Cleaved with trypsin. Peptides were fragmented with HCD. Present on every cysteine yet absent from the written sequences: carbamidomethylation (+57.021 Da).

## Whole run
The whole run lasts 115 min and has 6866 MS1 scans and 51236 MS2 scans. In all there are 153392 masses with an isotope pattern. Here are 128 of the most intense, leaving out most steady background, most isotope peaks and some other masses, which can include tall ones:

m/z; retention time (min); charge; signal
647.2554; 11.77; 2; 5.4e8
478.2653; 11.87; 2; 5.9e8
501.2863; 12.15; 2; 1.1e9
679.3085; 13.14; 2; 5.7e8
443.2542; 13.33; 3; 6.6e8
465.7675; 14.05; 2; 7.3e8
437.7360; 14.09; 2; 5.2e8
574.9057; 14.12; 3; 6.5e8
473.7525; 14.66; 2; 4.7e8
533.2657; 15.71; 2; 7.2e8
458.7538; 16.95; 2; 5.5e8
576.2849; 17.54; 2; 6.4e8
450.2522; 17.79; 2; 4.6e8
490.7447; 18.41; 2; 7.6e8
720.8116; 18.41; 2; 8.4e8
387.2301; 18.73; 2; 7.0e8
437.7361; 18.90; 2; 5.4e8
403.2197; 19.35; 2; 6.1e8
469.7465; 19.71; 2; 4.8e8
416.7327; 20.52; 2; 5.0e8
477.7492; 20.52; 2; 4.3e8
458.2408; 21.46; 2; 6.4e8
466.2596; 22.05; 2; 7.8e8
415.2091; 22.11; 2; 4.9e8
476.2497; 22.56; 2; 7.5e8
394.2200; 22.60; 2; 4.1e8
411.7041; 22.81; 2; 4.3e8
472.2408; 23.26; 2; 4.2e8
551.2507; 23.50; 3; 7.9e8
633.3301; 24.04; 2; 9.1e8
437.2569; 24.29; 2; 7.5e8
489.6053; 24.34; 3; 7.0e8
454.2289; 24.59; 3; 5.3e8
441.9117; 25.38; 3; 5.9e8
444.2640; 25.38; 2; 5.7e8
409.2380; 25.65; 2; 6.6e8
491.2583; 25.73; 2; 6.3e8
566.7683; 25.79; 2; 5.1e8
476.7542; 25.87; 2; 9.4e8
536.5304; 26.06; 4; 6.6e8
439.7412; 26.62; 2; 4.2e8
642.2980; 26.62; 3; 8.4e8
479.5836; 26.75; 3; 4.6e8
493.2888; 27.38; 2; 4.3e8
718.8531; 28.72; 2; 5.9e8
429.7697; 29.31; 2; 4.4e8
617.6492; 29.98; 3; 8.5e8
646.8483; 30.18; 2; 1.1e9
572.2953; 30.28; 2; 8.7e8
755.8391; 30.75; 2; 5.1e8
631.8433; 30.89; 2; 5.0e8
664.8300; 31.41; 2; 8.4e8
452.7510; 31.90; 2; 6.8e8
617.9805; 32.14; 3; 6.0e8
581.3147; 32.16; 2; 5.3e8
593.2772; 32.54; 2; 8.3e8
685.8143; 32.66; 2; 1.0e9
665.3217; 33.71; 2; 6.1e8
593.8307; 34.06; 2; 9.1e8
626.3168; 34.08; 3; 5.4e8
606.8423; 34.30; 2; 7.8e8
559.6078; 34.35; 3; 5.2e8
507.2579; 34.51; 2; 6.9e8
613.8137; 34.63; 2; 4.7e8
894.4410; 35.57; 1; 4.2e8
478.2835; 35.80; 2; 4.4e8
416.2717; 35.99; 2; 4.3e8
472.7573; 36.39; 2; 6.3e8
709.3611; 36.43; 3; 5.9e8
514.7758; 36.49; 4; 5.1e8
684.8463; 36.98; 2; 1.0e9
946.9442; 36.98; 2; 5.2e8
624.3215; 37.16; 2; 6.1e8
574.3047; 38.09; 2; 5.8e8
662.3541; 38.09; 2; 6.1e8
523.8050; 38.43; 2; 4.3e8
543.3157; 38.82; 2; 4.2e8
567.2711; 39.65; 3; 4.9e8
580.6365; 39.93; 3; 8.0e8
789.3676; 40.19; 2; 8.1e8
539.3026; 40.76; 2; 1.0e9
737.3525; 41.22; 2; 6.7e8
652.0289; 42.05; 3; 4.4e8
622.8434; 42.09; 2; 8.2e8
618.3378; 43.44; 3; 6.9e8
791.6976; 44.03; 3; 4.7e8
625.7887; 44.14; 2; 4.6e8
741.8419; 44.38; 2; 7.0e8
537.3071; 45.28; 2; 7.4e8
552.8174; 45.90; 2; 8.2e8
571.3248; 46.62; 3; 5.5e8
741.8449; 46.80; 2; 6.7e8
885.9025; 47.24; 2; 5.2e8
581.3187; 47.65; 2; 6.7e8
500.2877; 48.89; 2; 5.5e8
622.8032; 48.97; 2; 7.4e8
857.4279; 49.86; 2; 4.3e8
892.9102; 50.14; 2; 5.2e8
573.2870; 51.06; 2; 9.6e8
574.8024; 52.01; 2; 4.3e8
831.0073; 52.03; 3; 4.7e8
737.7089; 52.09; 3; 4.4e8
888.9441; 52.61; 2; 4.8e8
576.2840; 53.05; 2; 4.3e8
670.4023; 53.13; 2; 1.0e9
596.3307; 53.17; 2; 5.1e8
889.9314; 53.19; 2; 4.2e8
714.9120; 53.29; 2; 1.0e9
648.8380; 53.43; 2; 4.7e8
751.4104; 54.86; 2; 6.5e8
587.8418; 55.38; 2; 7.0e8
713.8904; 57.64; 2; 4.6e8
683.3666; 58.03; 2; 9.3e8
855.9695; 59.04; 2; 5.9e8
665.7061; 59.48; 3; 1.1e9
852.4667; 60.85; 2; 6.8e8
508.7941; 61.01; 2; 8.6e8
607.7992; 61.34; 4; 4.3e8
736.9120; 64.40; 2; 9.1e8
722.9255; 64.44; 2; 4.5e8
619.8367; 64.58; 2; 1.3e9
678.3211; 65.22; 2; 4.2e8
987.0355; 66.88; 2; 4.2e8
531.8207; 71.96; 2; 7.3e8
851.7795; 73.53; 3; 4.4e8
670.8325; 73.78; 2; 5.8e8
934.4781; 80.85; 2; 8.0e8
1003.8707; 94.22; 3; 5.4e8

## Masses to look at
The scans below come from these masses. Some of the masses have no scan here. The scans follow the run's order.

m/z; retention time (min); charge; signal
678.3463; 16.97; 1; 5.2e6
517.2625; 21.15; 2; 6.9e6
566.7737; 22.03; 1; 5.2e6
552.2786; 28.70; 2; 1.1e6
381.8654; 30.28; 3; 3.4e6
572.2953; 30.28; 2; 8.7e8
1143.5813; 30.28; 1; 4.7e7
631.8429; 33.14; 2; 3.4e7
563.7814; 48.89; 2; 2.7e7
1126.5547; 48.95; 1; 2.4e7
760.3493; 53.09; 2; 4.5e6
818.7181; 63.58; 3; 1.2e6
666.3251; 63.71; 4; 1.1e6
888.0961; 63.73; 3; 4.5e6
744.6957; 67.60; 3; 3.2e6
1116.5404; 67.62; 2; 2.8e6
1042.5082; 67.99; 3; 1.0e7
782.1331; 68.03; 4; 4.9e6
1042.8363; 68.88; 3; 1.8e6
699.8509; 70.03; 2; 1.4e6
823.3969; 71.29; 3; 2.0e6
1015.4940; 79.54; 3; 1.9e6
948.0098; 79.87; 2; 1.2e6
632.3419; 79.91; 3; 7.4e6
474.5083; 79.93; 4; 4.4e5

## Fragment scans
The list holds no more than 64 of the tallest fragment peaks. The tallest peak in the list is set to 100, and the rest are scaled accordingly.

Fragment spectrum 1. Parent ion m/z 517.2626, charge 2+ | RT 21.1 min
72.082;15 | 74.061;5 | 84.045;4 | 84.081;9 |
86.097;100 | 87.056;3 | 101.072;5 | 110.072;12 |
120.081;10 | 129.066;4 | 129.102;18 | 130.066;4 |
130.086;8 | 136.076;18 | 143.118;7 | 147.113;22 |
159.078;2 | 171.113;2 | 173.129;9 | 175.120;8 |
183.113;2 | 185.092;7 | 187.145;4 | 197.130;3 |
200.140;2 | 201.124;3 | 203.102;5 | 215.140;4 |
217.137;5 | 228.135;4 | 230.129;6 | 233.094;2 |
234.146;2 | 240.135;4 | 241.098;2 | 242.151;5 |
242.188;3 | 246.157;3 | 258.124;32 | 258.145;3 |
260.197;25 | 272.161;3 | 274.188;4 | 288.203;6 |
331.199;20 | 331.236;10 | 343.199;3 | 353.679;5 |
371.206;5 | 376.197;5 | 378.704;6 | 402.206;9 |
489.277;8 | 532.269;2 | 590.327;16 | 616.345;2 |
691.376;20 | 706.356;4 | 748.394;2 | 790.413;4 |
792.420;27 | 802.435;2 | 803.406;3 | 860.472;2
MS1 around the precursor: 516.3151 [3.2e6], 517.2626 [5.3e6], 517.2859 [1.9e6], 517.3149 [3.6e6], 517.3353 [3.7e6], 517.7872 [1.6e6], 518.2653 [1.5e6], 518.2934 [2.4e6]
Marked peaks: -
Best candidate: no reliable match

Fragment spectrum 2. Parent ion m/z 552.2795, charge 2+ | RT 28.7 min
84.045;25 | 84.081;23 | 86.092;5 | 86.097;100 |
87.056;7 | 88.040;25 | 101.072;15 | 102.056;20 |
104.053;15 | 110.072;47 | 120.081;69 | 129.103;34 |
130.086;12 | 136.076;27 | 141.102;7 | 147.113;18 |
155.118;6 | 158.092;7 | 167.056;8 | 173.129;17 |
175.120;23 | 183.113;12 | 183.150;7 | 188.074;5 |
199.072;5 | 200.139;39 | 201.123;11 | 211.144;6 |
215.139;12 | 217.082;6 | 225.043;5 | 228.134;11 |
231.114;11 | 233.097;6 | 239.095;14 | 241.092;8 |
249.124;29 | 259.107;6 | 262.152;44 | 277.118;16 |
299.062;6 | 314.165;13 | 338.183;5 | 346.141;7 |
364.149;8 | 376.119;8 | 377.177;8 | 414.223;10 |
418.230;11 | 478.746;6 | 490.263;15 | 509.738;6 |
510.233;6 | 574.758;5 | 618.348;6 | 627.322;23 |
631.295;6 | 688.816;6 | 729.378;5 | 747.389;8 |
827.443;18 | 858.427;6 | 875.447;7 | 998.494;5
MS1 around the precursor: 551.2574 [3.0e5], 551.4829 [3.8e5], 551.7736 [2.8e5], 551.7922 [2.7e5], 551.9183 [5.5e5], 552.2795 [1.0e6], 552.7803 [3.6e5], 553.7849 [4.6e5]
Marked peaks: 175.120 is y1, 262.152 is y2, 377.177 is y3, 490.263 is y4, 627.322 is y5, 314.165 is y5^2, 827.443 is y7, 414.223 is y7^2, 478.746 is y8^2, 277.118 is b2, 364.149 is b3, 158.092 is y1-17, 259.107 is b2-18, 346.141 is b3-18, 249.124 is a2, 173.129 is int(SL-28), 183.113 is int(SL-18), 199.072 is int(ES-18), 201.123 is int(SL), 217.082 is int(ES), 338.183 is int(SLH), 84.045 is imm. E-18, 86.097 is imm. L/I, 88.040 is imm. D, 102.056 is imm. E, 110.072 is imm. H, 120.081 is imm. F
Best candidate: FESLHLDSR, 99%
Likely co-fragmented peptide: NLQESLGVDK (2+), giving 147.113 is y1, 228.134 is b2, 418.230 is y4, 618.348 is y6, 747.389 is y7, 875.447 is y8

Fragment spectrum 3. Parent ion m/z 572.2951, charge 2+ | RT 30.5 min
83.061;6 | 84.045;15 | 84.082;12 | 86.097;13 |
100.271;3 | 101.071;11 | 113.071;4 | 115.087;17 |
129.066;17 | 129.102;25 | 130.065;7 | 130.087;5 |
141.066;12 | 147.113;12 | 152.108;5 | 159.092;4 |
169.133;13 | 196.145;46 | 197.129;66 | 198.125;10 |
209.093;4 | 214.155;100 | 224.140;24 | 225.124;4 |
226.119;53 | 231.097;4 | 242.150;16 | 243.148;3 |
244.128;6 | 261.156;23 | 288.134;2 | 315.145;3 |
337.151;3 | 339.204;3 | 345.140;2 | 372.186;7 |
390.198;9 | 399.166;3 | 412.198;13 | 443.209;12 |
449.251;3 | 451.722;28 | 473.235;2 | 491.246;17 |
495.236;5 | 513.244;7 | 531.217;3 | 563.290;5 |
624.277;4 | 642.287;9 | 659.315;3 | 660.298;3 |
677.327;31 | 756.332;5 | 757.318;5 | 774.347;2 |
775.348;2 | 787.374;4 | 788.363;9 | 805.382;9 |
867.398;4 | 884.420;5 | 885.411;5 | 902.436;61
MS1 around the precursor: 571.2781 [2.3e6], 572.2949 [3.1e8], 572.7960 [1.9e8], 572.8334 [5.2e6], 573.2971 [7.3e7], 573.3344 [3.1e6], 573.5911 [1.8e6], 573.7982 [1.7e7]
Marked peaks: 147.113 is y1, 261.156 is y2, 390.198 is y3, 491.246 is y4, 677.327 is y5, 805.382 is y6, 902.436 is y7, 451.722 is y7^2, 242.150 is b2, 339.204 is b3, 129.102 is y1-18, 130.087 is y1-17, 244.128 is y2-17, 372.186 is y3-18, 473.235 is y4-18, 659.315 is y5-18, 660.298 is y5-17, 787.374 is y6-18, 788.363 is y6-17, 884.420 is y7-18, 885.411 is y7-17, 443.209 is y7-17^2, 224.140 is b2-18, 225.124 is b2-17, 449.251 is b4-18, 101.071 is a1, 214.155 is a2, 563.290 is parent-18^2, 198.125 is int(PQ-28), 226.119 is int(PQ), 231.097 is int(TE), 288.134 is int(WT), 315.145 is int(QW), 345.140 is int(TEN), 412.198 is int(PQW), 513.244 is int(PQWT), 531.217 is int(WTEN), 642.287 is int(PQWTE), 756.332 is int(PQWTEN), 84.045 is imm. E-18, 84.082 is imm. K-17, 86.097 is imm. L/I, 159.092 is imm. W
Best candidate: QLPQWTENK, 99%

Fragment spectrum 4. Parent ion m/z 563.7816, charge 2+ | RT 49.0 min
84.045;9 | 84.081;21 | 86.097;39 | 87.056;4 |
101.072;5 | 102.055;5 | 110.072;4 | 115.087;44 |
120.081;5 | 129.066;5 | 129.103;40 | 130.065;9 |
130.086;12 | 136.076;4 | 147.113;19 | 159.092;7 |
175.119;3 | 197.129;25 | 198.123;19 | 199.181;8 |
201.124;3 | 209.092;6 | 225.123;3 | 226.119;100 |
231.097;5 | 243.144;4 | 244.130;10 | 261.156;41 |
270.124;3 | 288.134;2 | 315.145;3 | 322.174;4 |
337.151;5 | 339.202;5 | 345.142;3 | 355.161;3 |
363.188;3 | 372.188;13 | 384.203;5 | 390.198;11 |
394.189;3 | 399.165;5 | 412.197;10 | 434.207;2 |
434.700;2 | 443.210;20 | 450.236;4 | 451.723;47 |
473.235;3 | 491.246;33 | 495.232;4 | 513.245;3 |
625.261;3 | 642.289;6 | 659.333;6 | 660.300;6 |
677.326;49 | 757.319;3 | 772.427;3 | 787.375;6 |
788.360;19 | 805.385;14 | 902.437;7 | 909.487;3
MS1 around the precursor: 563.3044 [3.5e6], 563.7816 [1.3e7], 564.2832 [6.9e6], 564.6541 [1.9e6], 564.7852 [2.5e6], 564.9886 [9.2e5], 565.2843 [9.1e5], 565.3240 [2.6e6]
Relative to scan 3, the neutral mass is about 17.03 Da lighter. The peaks in common include that scan's y1, y2, y3, y4, y5, y6, y7 and y7^2. Shifted by that mass: that scan's b2 to 225.123, b3 to 322.174.
Marked peaks: 147.113 is y1, 261.156 is y2, 390.198 is y3, 491.246 is y4, 677.326 is y5, 805.385 is y6, 902.437 is y7, 451.723 is y7^2, 225.123 is b2, 322.174 is b3, 450.236 is b4, 129.103 is y1-18, 130.086 is y1-17, 243.144 is y2-18, 244.130 is y2-17, 372.188 is y3-18, 473.235 is y4-18, 660.300 is y5-17, 787.375 is y6-18, 788.360 is y6-17, 394.189 is y6-18^2, 443.210 is y7-17^2, 84.045 is a1, 197.129 is a2, 198.123 is int(PQ-28), 226.119 is int(PQ), 231.097 is int(TE), 270.124 is int(WT-18), 288.134 is int(WT), 315.145 is int(QW), 339.202 is int(LPQ), 345.142 is int(TEN), 412.197 is int(PQW), 513.245 is int(PQWT), 642.289 is int(PQWTE), 84.081 is imm. K-17, 86.097 is imm. L/I, 87.056 is imm. N, 101.072 is imm. Q, 102.055 is imm. E, 159.092 is imm. W
Best candidate: [Gln->pyro-Glu]-QLPQWTENK, 99%

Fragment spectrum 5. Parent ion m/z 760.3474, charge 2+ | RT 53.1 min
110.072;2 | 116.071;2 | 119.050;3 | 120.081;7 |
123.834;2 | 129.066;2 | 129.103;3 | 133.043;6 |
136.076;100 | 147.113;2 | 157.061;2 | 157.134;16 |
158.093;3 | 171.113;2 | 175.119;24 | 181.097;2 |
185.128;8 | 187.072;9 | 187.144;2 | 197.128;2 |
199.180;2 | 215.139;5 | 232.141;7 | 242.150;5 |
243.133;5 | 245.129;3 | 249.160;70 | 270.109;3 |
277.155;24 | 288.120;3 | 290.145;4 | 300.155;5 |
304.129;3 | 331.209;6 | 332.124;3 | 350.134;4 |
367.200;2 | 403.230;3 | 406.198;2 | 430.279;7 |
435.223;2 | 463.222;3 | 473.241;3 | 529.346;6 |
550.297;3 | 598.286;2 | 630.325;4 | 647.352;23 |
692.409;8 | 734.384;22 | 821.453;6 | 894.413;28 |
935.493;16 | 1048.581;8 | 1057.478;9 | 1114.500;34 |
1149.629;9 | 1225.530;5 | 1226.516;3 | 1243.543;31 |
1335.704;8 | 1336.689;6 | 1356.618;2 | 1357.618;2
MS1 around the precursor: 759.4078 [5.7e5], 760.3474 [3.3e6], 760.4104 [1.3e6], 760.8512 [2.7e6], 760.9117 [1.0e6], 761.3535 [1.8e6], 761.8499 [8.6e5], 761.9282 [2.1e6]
Marked peaks: 175.119 is y1, 290.145 is y2, 403.230 is y3, 550.297 is y4, 647.352 is y5, 734.384 is y6, 894.413 is y7, 1057.478 is y8, 1114.500 is y9, 1243.543 is y10, 1356.618 is y11, 277.155 is b2, 406.198 is b3, 463.222 is b4, 158.093 is y1-17, 630.325 is y5-17, 1225.530 is y10-18, 1226.516 is y10-17, 249.160 is a2, 435.223 is a4, 187.072 is int(EG), 215.139 is int(LE-28), 243.133 is int(LE), 245.129 is int(PF), 300.155 is int(LEG), 332.124 is int(EGY-18), 350.134 is int(EGY), 473.241 is int(PFLD), 120.081 is imm. F, 133.043 is imm. C(cam), 136.076 is imm. Y, 1357.618 is y11 isotope
Best candidate: YLEGYCSPFLDR, 99%
Likely co-fragmented peptide: ALGETLNEYVVVGR (2+), giving 185.128 is b2, 232.141 is y2, 242.150 is b3, 331.209 is y3, 430.279 is y4, 529.346 is y5, 692.409 is y6, 821.453 is y7, 935.493 is y8, 1048.581 is y9, 1149.629 is y10

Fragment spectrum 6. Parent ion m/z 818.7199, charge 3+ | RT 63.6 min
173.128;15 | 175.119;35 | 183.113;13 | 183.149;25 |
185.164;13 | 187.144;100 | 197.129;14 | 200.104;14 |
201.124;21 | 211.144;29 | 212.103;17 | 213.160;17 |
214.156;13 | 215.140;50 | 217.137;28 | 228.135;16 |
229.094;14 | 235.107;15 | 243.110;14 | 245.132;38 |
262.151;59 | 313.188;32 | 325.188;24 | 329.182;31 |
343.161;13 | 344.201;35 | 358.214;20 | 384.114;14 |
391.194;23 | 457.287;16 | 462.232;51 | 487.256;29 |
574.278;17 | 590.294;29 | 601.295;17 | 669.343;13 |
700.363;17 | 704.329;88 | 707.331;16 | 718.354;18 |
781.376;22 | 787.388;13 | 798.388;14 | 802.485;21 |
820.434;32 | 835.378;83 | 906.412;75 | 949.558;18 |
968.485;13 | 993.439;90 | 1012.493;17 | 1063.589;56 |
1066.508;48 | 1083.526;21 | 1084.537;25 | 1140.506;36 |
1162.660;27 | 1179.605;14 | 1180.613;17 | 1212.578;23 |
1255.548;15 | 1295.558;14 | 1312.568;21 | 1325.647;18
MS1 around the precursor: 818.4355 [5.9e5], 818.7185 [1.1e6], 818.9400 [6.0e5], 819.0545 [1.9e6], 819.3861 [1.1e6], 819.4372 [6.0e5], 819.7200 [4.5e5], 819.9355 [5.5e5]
Marked peaks: 175.119 is y1, 262.151 is y2, 391.194 is y3, 462.232 is y4, 590.294 is y5, 704.329 is y6, 835.378 is y7, 906.412 is y8, 993.439 is y9, 1140.506 is y10, 1255.548 is y11, 1312.568 is y12, 215.140 is b2, 329.182 is b3, 197.129 is b2-18, 187.144 is a2, 183.149 is int(PL-28), 200.104 is int(QA), 211.144 is int(PL), 212.103 is int(NP), 228.135 is int(IN), 229.094 is int(NN), 235.107 is int(FS), 243.110 is int(NQ), 325.188 is int(INP), 343.161 is int(EVN), 358.214 is int(PLF), 487.256 is int(PLFE)
Best candidate: TINPLFEVNNGDFSAMNQAESR, 99%
Likely co-fragmented peptide: MIVLLGEVGGVEEYK (2+), giving 245.132 is b2, 344.201 is b3, 457.287 is b4, 781.376 is y7, 1066.508 is y10

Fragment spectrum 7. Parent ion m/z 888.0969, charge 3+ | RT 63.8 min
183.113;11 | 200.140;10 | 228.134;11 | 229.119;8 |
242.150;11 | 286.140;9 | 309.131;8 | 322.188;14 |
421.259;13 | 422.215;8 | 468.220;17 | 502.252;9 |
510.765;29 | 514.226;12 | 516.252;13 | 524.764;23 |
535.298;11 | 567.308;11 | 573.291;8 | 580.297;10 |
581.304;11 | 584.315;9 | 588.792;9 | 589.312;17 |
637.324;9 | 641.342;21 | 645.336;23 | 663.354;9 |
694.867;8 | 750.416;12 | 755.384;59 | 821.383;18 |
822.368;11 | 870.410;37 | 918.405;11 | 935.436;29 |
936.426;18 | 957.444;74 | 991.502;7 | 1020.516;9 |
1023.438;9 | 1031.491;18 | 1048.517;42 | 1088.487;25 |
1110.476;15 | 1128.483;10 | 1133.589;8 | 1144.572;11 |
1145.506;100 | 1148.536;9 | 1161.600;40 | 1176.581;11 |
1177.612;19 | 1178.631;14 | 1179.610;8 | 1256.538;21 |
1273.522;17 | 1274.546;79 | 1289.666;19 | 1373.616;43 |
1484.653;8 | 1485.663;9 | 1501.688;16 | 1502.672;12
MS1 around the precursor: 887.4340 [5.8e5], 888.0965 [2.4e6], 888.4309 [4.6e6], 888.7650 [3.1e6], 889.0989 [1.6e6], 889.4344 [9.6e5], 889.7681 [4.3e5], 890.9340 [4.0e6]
Marked peaks: 322.188 is y2, 421.259 is y3, 584.315 is y4, 641.342 is y5, 755.384 is y6, 870.410 is y7, 957.444 is y8, 1088.487 is y9, 1145.506 is y10, 1274.546 is y11, 1373.616 is y12, 1501.688 is y13, 514.226 is b5, 821.383 is b8, 935.436 is b9, 468.220 is b9^2, 1048.517 is b10, 524.764 is b10^2, 1161.600 is b11, 581.304 is b11^2, 1289.666 is b12, 645.336 is b12^2, 694.867 is b13^2, 1128.483 is y10-17, 1256.538 is y11-18, 1484.653 is y13-17, 918.405 is b9-17, 1031.491 is b10-17, 516.252 is b10-17^2, 1144.572 is b11-17, 1020.516 is a10, 200.140 is int(NL-28), 228.134 is int(NL), 229.119 is int(DI), 242.150 is int(LQ), 286.140 is int(DIG), 309.131 is int(GHN), 422.215 is int(IGHN), 1485.663 is y13-17 isotope
Best candidate: IGNNDIGHNLLQVEGMSDNGYVFR, 99%

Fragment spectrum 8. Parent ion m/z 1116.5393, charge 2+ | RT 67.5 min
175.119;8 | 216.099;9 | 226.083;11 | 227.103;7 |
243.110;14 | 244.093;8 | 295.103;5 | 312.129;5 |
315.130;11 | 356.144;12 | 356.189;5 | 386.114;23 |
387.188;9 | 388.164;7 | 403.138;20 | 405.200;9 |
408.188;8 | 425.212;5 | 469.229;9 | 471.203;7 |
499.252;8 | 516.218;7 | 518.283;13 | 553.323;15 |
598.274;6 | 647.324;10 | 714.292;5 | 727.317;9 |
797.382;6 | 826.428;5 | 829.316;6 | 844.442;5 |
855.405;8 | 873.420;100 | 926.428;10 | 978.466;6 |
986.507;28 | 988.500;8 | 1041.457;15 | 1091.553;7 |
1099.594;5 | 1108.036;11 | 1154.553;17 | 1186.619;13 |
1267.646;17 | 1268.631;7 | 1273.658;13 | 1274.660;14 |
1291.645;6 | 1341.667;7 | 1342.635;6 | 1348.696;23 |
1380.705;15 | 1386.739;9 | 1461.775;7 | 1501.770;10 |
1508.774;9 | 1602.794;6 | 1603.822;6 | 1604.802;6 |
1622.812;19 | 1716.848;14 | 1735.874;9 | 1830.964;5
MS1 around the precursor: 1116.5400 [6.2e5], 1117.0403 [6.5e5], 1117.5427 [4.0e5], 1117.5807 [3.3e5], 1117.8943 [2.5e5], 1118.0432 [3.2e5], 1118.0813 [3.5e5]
Marked peaks: 405.200 is y3, 518.283 is y4, 647.324 is y5, 873.420 is y7, 986.507 is y8, 1099.594 is y9, 1186.619 is y10, 1273.658 is y11, 1386.739 is y12, 1501.770 is y13, 1602.794 is y14, 1716.848 is y15, 243.110 is b2, 403.138 is b3, 516.218 is b4, 387.188 is y3-18, 388.164 is y3-17, 855.405 is y7-18, 226.083 is b2-17, 386.114 is b3-17, 714.292 is b6-17, 829.316 is b7-17, 1341.667 is b12-18, 1342.635 is b12-17, 1108.036 is parent-17^2, 216.099 is int(NT), 227.103 is int(PE), 356.144 is int(PEE), 469.229 is int(LPEE), 598.274 is int(PEELE), 727.317 is int(PEELEE), 1274.660 is y11 isotope
Best candidate: QNCINTDLSSILPEELEEK, 99%

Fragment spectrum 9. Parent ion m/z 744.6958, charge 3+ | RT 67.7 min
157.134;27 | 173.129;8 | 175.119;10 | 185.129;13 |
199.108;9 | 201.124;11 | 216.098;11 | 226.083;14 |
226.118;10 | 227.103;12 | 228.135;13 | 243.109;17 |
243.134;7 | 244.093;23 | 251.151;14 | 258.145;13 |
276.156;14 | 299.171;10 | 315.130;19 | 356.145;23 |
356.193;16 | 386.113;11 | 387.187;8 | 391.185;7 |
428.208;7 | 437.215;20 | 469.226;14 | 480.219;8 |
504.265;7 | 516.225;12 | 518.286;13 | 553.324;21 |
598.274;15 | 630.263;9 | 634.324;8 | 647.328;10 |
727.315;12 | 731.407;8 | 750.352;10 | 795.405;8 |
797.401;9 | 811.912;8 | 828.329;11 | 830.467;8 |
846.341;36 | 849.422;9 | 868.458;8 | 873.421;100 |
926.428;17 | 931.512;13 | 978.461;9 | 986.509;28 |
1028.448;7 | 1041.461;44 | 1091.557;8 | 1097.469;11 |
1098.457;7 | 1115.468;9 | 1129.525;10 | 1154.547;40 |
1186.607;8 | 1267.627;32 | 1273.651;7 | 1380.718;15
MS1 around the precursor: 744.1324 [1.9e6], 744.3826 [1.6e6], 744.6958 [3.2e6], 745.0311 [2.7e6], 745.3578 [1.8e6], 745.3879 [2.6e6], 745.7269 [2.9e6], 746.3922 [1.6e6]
The same neutral mass as scan 8, at another charge and at about the same time. Shared peaks include scan 8's b2, b4, y4, y5, y7, y8, y10 and y11.
Marked peaks: 276.156 is y2, 518.286 is y4, 647.328 is y5, 873.421 is y7, 437.215 is y7^2, 986.509 is y8, 1186.607 is y10, 1273.651 is y11, 243.109 is b2, 516.225 is b4, 630.263 is b5, 846.341 is b7, 258.145 is y2-18, 387.187 is y3-18, 428.208 is y7-18^2, 226.083 is b2-17, 386.113 is b3-17, 828.329 is b7-18, 1028.448 is b9-18, 1115.468 is b10-18, 356.145 is int(PEE), 598.274 is int(PEELE), 727.315 is int(PEELEE)
Best candidate: QNCINTDLSSILPEELEEK, 99%
Likely co-fragmented peptide: AINEALNQLLIDEEDHAGLR (3+), giving 175.119 is y1, 185.129 is b2, 299.171 is b3, 553.324 is y5, 926.428 is y8, 1041.461 is y9, 1154.547 is y10, 1267.627 is y11, 1380.718 is y12

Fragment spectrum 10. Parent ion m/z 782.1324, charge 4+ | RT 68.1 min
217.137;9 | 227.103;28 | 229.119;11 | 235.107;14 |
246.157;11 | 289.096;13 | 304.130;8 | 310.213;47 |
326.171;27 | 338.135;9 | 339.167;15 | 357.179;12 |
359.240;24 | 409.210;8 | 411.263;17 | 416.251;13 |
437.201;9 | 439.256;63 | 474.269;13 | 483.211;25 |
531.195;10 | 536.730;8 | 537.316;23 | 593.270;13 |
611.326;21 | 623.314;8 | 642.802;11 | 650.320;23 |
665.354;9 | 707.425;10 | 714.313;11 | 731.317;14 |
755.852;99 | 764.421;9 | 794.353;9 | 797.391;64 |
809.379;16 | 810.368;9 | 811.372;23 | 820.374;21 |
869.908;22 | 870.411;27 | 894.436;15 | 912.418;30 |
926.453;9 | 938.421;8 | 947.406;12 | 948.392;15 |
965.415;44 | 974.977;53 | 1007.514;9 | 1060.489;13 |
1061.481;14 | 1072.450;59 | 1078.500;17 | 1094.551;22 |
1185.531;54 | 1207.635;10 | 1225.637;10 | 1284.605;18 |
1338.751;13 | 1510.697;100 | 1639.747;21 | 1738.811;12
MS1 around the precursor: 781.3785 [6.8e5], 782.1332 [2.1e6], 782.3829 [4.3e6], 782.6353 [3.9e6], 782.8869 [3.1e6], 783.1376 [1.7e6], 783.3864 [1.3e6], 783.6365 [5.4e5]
Marked peaks: 246.157 is y2, 359.240 is y3, 474.269 is y4, 611.326 is y5, 797.391 is y7, 912.418 is y8, 1072.450 is y9, 536.730 is y9^2, 1185.531 is y10, 593.270 is y10^2, 1284.605 is y11, 642.802 is y11^2, 1510.697 is y13, 755.852 is y13^2, 1639.747 is y14, 820.374 is y14^2, 1738.811 is y15, 869.908 is y15^2, 926.453 is y16^2, 974.977 is y17^2, 650.320 is y17^3, 235.107 is b2, 794.353 is b7, 965.415 is b9, 1078.500 is b10, 811.372 is y14-18^2, 304.130 is b3-18, 947.406 is b9-18, 948.392 is b9-17, 1060.489 is b10-18, 1061.481 is b10-17, 227.103 is int(EP), 229.119 is int(VE), 289.096 is int(CQ), 310.213 is int(LVP), 326.171 is int(VEP), 439.256 is int(PIVE), 665.354 is int(PIVEPE), 714.313 is int(PEVLCD), 870.411 is y15^2 isotope
Best candidate: YASICQANGLVPIVEPEVLCDGEHDLAR, 99%

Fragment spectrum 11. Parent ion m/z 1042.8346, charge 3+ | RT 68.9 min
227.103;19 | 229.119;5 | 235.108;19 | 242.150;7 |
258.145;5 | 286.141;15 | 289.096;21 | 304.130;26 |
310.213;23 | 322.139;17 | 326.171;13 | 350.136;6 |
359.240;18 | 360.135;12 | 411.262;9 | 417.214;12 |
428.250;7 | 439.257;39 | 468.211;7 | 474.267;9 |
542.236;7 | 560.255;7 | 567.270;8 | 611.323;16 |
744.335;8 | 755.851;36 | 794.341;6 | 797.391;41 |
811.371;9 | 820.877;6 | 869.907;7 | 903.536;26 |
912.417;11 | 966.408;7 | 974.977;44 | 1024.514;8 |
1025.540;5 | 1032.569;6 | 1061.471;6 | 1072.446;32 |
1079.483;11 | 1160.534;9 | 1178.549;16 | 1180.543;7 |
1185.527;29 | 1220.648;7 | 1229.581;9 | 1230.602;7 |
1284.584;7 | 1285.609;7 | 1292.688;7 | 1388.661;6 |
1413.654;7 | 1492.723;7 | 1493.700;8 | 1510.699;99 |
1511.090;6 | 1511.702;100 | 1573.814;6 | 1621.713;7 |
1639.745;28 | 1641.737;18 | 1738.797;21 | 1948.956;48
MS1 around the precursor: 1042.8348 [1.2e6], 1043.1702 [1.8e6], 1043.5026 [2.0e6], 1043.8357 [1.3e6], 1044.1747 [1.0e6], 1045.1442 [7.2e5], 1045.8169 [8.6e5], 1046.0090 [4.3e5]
Compared with scan 10, this peptide measures about 0.98 Da heavier. Recurring here: that scan's y10, y11, y13, y13^2, y14, y15, y15^2 and y17^2. Moved by the same mass: that scan's b9 to 966.408, b10 to 1079.483.
Marked peaks: 359.240 is y3, 474.267 is y4, 611.323 is y5, 797.391 is y7, 912.417 is y8, 1072.446 is y9, 1185.527 is y10, 1284.584 is y11, 1413.654 is y12, 1510.699 is y13, 755.851 is y13^2, 1639.745 is y14, 1738.797 is y15, 869.907 is y15^2, 1948.956 is y17, 974.977 is y17^2, 1024.514 is y18^2, 235.108 is b2, 322.139 is b3, 794.341 is b7, 966.408 is b9, 1079.483 is b10, 1178.549 is b11, 1621.713 is y14-18, 811.371 is y14-18^2, 304.130 is b3-18, 417.214 is b4-18, 1061.471 is b10-18, 1160.534 is b11-18, 227.103 is int(EP), 229.119 is int(VE), 286.141 is int(N[Deamidated]GL), 289.096 is int(CQ), 310.213 is int(LVP), 326.171 is int(VEP), 360.135 is int(CQA), 439.257 is int(PIVE), 1511.702 is y13 isotope
Best candidate: YASICQAN[Deamidated]GLVPIVEPEVLCDGEHDLAR, 90%

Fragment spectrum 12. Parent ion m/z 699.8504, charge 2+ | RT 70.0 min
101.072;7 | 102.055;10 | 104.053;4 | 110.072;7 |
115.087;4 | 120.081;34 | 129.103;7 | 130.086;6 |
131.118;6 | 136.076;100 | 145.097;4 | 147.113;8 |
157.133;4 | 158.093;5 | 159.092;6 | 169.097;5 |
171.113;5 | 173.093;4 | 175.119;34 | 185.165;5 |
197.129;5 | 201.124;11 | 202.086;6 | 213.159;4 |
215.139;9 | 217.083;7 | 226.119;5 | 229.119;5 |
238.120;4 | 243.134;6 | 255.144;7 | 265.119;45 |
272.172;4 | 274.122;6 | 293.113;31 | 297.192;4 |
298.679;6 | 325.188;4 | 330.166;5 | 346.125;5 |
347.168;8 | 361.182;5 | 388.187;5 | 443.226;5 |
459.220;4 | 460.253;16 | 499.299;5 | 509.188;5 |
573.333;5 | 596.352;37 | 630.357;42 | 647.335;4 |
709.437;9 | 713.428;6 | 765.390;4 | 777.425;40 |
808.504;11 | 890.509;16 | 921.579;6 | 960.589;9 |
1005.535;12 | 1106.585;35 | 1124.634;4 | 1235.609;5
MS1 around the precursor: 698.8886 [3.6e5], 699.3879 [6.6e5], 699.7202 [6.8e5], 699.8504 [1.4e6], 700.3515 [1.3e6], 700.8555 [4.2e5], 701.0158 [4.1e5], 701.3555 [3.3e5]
Marked peaks: 175.119 is y1, 347.168 is y3, 460.253 is y4, 573.333 is y5, 630.357 is y6, 777.425 is y7, 890.509 is y8, 1005.535 is y9, 1106.585 is y10, 293.113 is b2, 509.188 is b4, 158.093 is y1-17, 443.226 is y4-17, 265.119 is a2, 171.113 is int(GI), 201.124 is int(DL-28), 217.083 is int(TD), 229.119 is int(DL), 330.166 is int(TDL), 346.125 is int(ETD), 102.055 is imm. E, 120.081 is imm. F, 136.076 is imm. Y
Best candidate: YETDLFGILGDR, 99%

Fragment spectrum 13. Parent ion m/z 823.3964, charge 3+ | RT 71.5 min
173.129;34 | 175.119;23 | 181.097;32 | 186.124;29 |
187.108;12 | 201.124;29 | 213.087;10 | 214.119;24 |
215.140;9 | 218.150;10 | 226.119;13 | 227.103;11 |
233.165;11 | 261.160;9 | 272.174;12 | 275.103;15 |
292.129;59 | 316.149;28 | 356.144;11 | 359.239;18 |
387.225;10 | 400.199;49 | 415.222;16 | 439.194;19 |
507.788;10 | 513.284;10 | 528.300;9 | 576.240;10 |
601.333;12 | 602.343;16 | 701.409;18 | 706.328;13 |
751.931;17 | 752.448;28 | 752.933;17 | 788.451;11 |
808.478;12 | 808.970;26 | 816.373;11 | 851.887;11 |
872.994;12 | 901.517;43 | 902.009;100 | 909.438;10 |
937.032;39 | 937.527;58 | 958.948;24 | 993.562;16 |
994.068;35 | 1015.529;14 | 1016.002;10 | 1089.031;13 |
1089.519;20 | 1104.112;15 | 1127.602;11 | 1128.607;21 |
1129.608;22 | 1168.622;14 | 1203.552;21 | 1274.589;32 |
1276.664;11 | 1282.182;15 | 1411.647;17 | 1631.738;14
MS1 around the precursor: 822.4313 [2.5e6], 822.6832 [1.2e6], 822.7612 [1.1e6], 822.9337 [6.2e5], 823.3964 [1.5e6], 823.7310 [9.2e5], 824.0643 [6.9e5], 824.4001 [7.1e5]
Marked peaks: 175.119 is y1, 359.239 is y3, 1089.519 is y9, 1203.552 is y10, 1274.589 is y11, 1411.647 is y12, 706.328 is y12^2, 1631.738 is y14, 816.373 is y14^2, 851.887 is y15^2, 958.948 is y17^2, 1089.031 is y19^2, 292.129 is b2, 439.194 is b3, 275.103 is b2-17
Best candidate: YQFITLAGYHANSYSMFDLAR, 99%

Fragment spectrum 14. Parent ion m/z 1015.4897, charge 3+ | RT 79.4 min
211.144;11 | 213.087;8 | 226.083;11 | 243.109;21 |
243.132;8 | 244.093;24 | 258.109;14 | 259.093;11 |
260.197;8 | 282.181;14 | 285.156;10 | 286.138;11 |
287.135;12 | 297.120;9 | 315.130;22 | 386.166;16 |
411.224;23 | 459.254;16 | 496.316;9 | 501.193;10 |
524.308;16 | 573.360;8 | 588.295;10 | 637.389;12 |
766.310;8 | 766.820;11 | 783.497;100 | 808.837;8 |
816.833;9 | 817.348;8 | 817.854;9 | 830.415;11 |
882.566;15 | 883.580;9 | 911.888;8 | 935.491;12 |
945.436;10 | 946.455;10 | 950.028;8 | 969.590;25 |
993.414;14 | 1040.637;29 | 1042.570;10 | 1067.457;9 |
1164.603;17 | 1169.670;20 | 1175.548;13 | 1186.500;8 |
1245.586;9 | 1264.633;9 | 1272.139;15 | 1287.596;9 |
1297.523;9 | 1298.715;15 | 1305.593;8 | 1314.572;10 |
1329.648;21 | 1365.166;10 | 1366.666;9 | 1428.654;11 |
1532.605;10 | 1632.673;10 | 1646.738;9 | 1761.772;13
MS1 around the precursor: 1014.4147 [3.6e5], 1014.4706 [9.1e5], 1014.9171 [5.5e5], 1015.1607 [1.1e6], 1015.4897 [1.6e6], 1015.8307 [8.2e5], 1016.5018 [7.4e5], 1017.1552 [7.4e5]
Marked peaks: 260.197 is y2, 573.360 is y5, 783.497 is y7, 882.566 is y8, 969.590 is y9, 1040.637 is y10, 1169.670 is y11, 1298.715 is y12, 1272.139 is y23^2, 1329.648 is y24^2, 1365.166 is y25^2, 315.130 is b4, 386.166 is b5, 501.193 is b6, 766.310 is b15^2, 1632.673 is b16, 816.833 is b16^2, 297.120 is b4-18, 993.414 is b19-18^2, 287.135 is a4, 211.144 is int(PL), 226.083 is int(GGE-18), 243.132 is int(IE), 244.093 is int(GGE), 258.109 is int(GEA), 259.093 is int(EE), 282.181 is int(PLA), 411.224 is int(PLAE), 524.308 is int(PLAEL), 637.389 is int(PLAELL)
Best candidate: AGGEADSEDEADRIDTIEEASVPLAELLK isolated at M+1, 90%

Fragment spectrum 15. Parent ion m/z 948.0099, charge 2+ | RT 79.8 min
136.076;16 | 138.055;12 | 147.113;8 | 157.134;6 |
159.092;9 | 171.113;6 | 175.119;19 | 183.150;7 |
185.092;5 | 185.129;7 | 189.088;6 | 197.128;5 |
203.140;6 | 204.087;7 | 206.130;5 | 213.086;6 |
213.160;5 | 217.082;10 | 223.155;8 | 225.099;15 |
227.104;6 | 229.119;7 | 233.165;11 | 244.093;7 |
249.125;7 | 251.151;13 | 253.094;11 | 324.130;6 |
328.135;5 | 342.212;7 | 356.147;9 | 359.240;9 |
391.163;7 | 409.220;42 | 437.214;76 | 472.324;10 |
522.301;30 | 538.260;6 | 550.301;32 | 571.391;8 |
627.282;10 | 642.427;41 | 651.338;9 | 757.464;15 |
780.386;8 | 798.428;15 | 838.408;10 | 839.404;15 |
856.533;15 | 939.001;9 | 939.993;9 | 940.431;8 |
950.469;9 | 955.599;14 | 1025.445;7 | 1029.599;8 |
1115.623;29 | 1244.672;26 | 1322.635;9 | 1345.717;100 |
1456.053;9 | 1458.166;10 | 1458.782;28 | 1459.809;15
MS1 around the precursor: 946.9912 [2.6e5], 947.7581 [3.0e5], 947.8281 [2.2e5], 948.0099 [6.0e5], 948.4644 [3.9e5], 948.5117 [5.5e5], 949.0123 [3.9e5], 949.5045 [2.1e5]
Marked peaks: 175.119 is y1, 359.240 is y3, 472.324 is y4, 571.391 is y5, 642.427 is y6, 757.464 is y7, 856.533 is y8, 955.599 is y9, 1115.623 is y10, 1244.672 is y11, 1345.717 is y12, 1458.782 is y13, 798.428 is y14^2, 185.129 is b2, 437.214 is b4, 550.301 is b5, 651.338 is b6, 780.386 is b7, 940.431 is b8, 342.212 is y3-17, 157.134 is a2, 409.220 is a4, 522.301 is a5, 939.001 is parent-18^2, 171.113 is int(AV), 213.160 is int(VL), 223.155 is int(HI-28), 225.099 is int(DH-28), 251.151 is int(HI), 253.094 is int(DH), 324.130 is int(ADH)
Best candidate: LADHITECVVDAVLAIR, 99%

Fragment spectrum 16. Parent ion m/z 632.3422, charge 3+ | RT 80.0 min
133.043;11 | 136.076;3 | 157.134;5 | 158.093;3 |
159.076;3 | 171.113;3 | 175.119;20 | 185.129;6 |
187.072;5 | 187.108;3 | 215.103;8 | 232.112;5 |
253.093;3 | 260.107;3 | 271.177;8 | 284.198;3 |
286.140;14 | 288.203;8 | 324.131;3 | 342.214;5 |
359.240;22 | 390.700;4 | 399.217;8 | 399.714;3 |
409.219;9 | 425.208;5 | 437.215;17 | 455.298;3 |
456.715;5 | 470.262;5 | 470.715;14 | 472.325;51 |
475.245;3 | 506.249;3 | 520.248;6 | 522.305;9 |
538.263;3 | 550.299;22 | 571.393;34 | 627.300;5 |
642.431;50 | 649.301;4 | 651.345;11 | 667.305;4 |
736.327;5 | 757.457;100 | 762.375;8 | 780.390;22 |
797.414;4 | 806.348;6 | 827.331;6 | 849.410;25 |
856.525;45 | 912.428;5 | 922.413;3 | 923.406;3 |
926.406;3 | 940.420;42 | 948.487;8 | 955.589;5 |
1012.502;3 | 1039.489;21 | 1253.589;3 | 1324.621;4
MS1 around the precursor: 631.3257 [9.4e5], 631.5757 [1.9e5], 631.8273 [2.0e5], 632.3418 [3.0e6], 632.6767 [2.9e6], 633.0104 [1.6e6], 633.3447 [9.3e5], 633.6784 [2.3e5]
The same neutral mass as scan 15, in a different charge state and at about the same time. Shared peaks include scan 15's y1, y3, y4, y5, y6, y7, y8 and y9.
Marked peaks: 175.119 is y1, 288.203 is y2, 359.240 is y3, 472.325 is y4, 571.393 is y5, 642.431 is y6, 757.457 is y7, 856.525 is y8, 955.589 is y9, 185.129 is b2, 437.215 is b4, 550.299 is b5, 651.345 is b6, 780.390 is b7, 390.700 is b7^2, 940.420 is b8, 470.715 is b8^2, 1039.489 is b9, 520.248 is b9^2, 1253.589 is b11, 627.300 is b11^2, 1324.621 is b12, 158.093 is y1-17, 271.177 is y2-17, 342.214 is y3-17, 455.298 is y4-17, 762.375 is b7-18, 922.413 is b8-18, 157.134 is a2, 409.219 is a4, 522.305 is a5, 912.428 is a8, 159.076 is int(AD-28), 171.113 is int(AV), 187.072 is int(AD), 187.108 is int(VD-28), 215.103 is int(VD), 232.112 is int(CV-28), 253.093 is int(DH), 260.107 is int(CV), 284.198 is int(AVL), 286.140 is int(VDA), 324.131 is int(ADH), 133.043 is imm. C(cam)
Best candidate: LADHITECVVDAVLAIR, 99%

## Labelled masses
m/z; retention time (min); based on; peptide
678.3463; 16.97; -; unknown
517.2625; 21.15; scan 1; unknown
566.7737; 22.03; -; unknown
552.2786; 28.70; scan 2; FESLHLDSR
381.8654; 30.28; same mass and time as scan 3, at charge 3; QLPQWTENK
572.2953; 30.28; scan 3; QLPQWTENK
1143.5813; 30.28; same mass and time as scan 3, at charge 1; QLPQWTENK
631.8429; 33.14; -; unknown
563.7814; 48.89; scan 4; [Gln->pyro-Glu]-QLPQWTENK
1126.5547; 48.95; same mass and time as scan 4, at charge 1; [Gln->pyro-Glu]-QLPQWTENK
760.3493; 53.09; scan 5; YLEGYCSPFLDR
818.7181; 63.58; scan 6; TINPLFEVNNGDFSAMNQAESR
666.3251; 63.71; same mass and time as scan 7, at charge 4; IGNNDIGHNLLQVEGMSDNGYVFR
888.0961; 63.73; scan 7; IGNNDIGHNLLQVEGMSDNGYVFR
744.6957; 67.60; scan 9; QNCINTDLSSILPEELEEK
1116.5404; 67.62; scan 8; QNCINTDLSSILPEELEEK
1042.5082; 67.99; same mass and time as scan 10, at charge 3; YASICQANGLVPIVEPEVLCDGEHDLAR
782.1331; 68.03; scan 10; YASICQANGLVPIVEPEVLCDGEHDLAR
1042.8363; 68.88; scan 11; YASICQAN[Deamidated]GLVPIVEPEVLCDGEHDLAR
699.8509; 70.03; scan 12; YETDLFGILGDR
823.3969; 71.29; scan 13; YQFITLAGYHANSYSMFDLAR
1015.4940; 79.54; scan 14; AGGEADSEDEADRIDTIEEASVPLAELLK isolated at M+1
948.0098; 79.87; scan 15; LADHITECVVDAVLAIR
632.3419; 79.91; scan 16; LADHITECVVDAVLAIR
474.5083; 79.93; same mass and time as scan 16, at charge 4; LADHITECVVDAVLAIR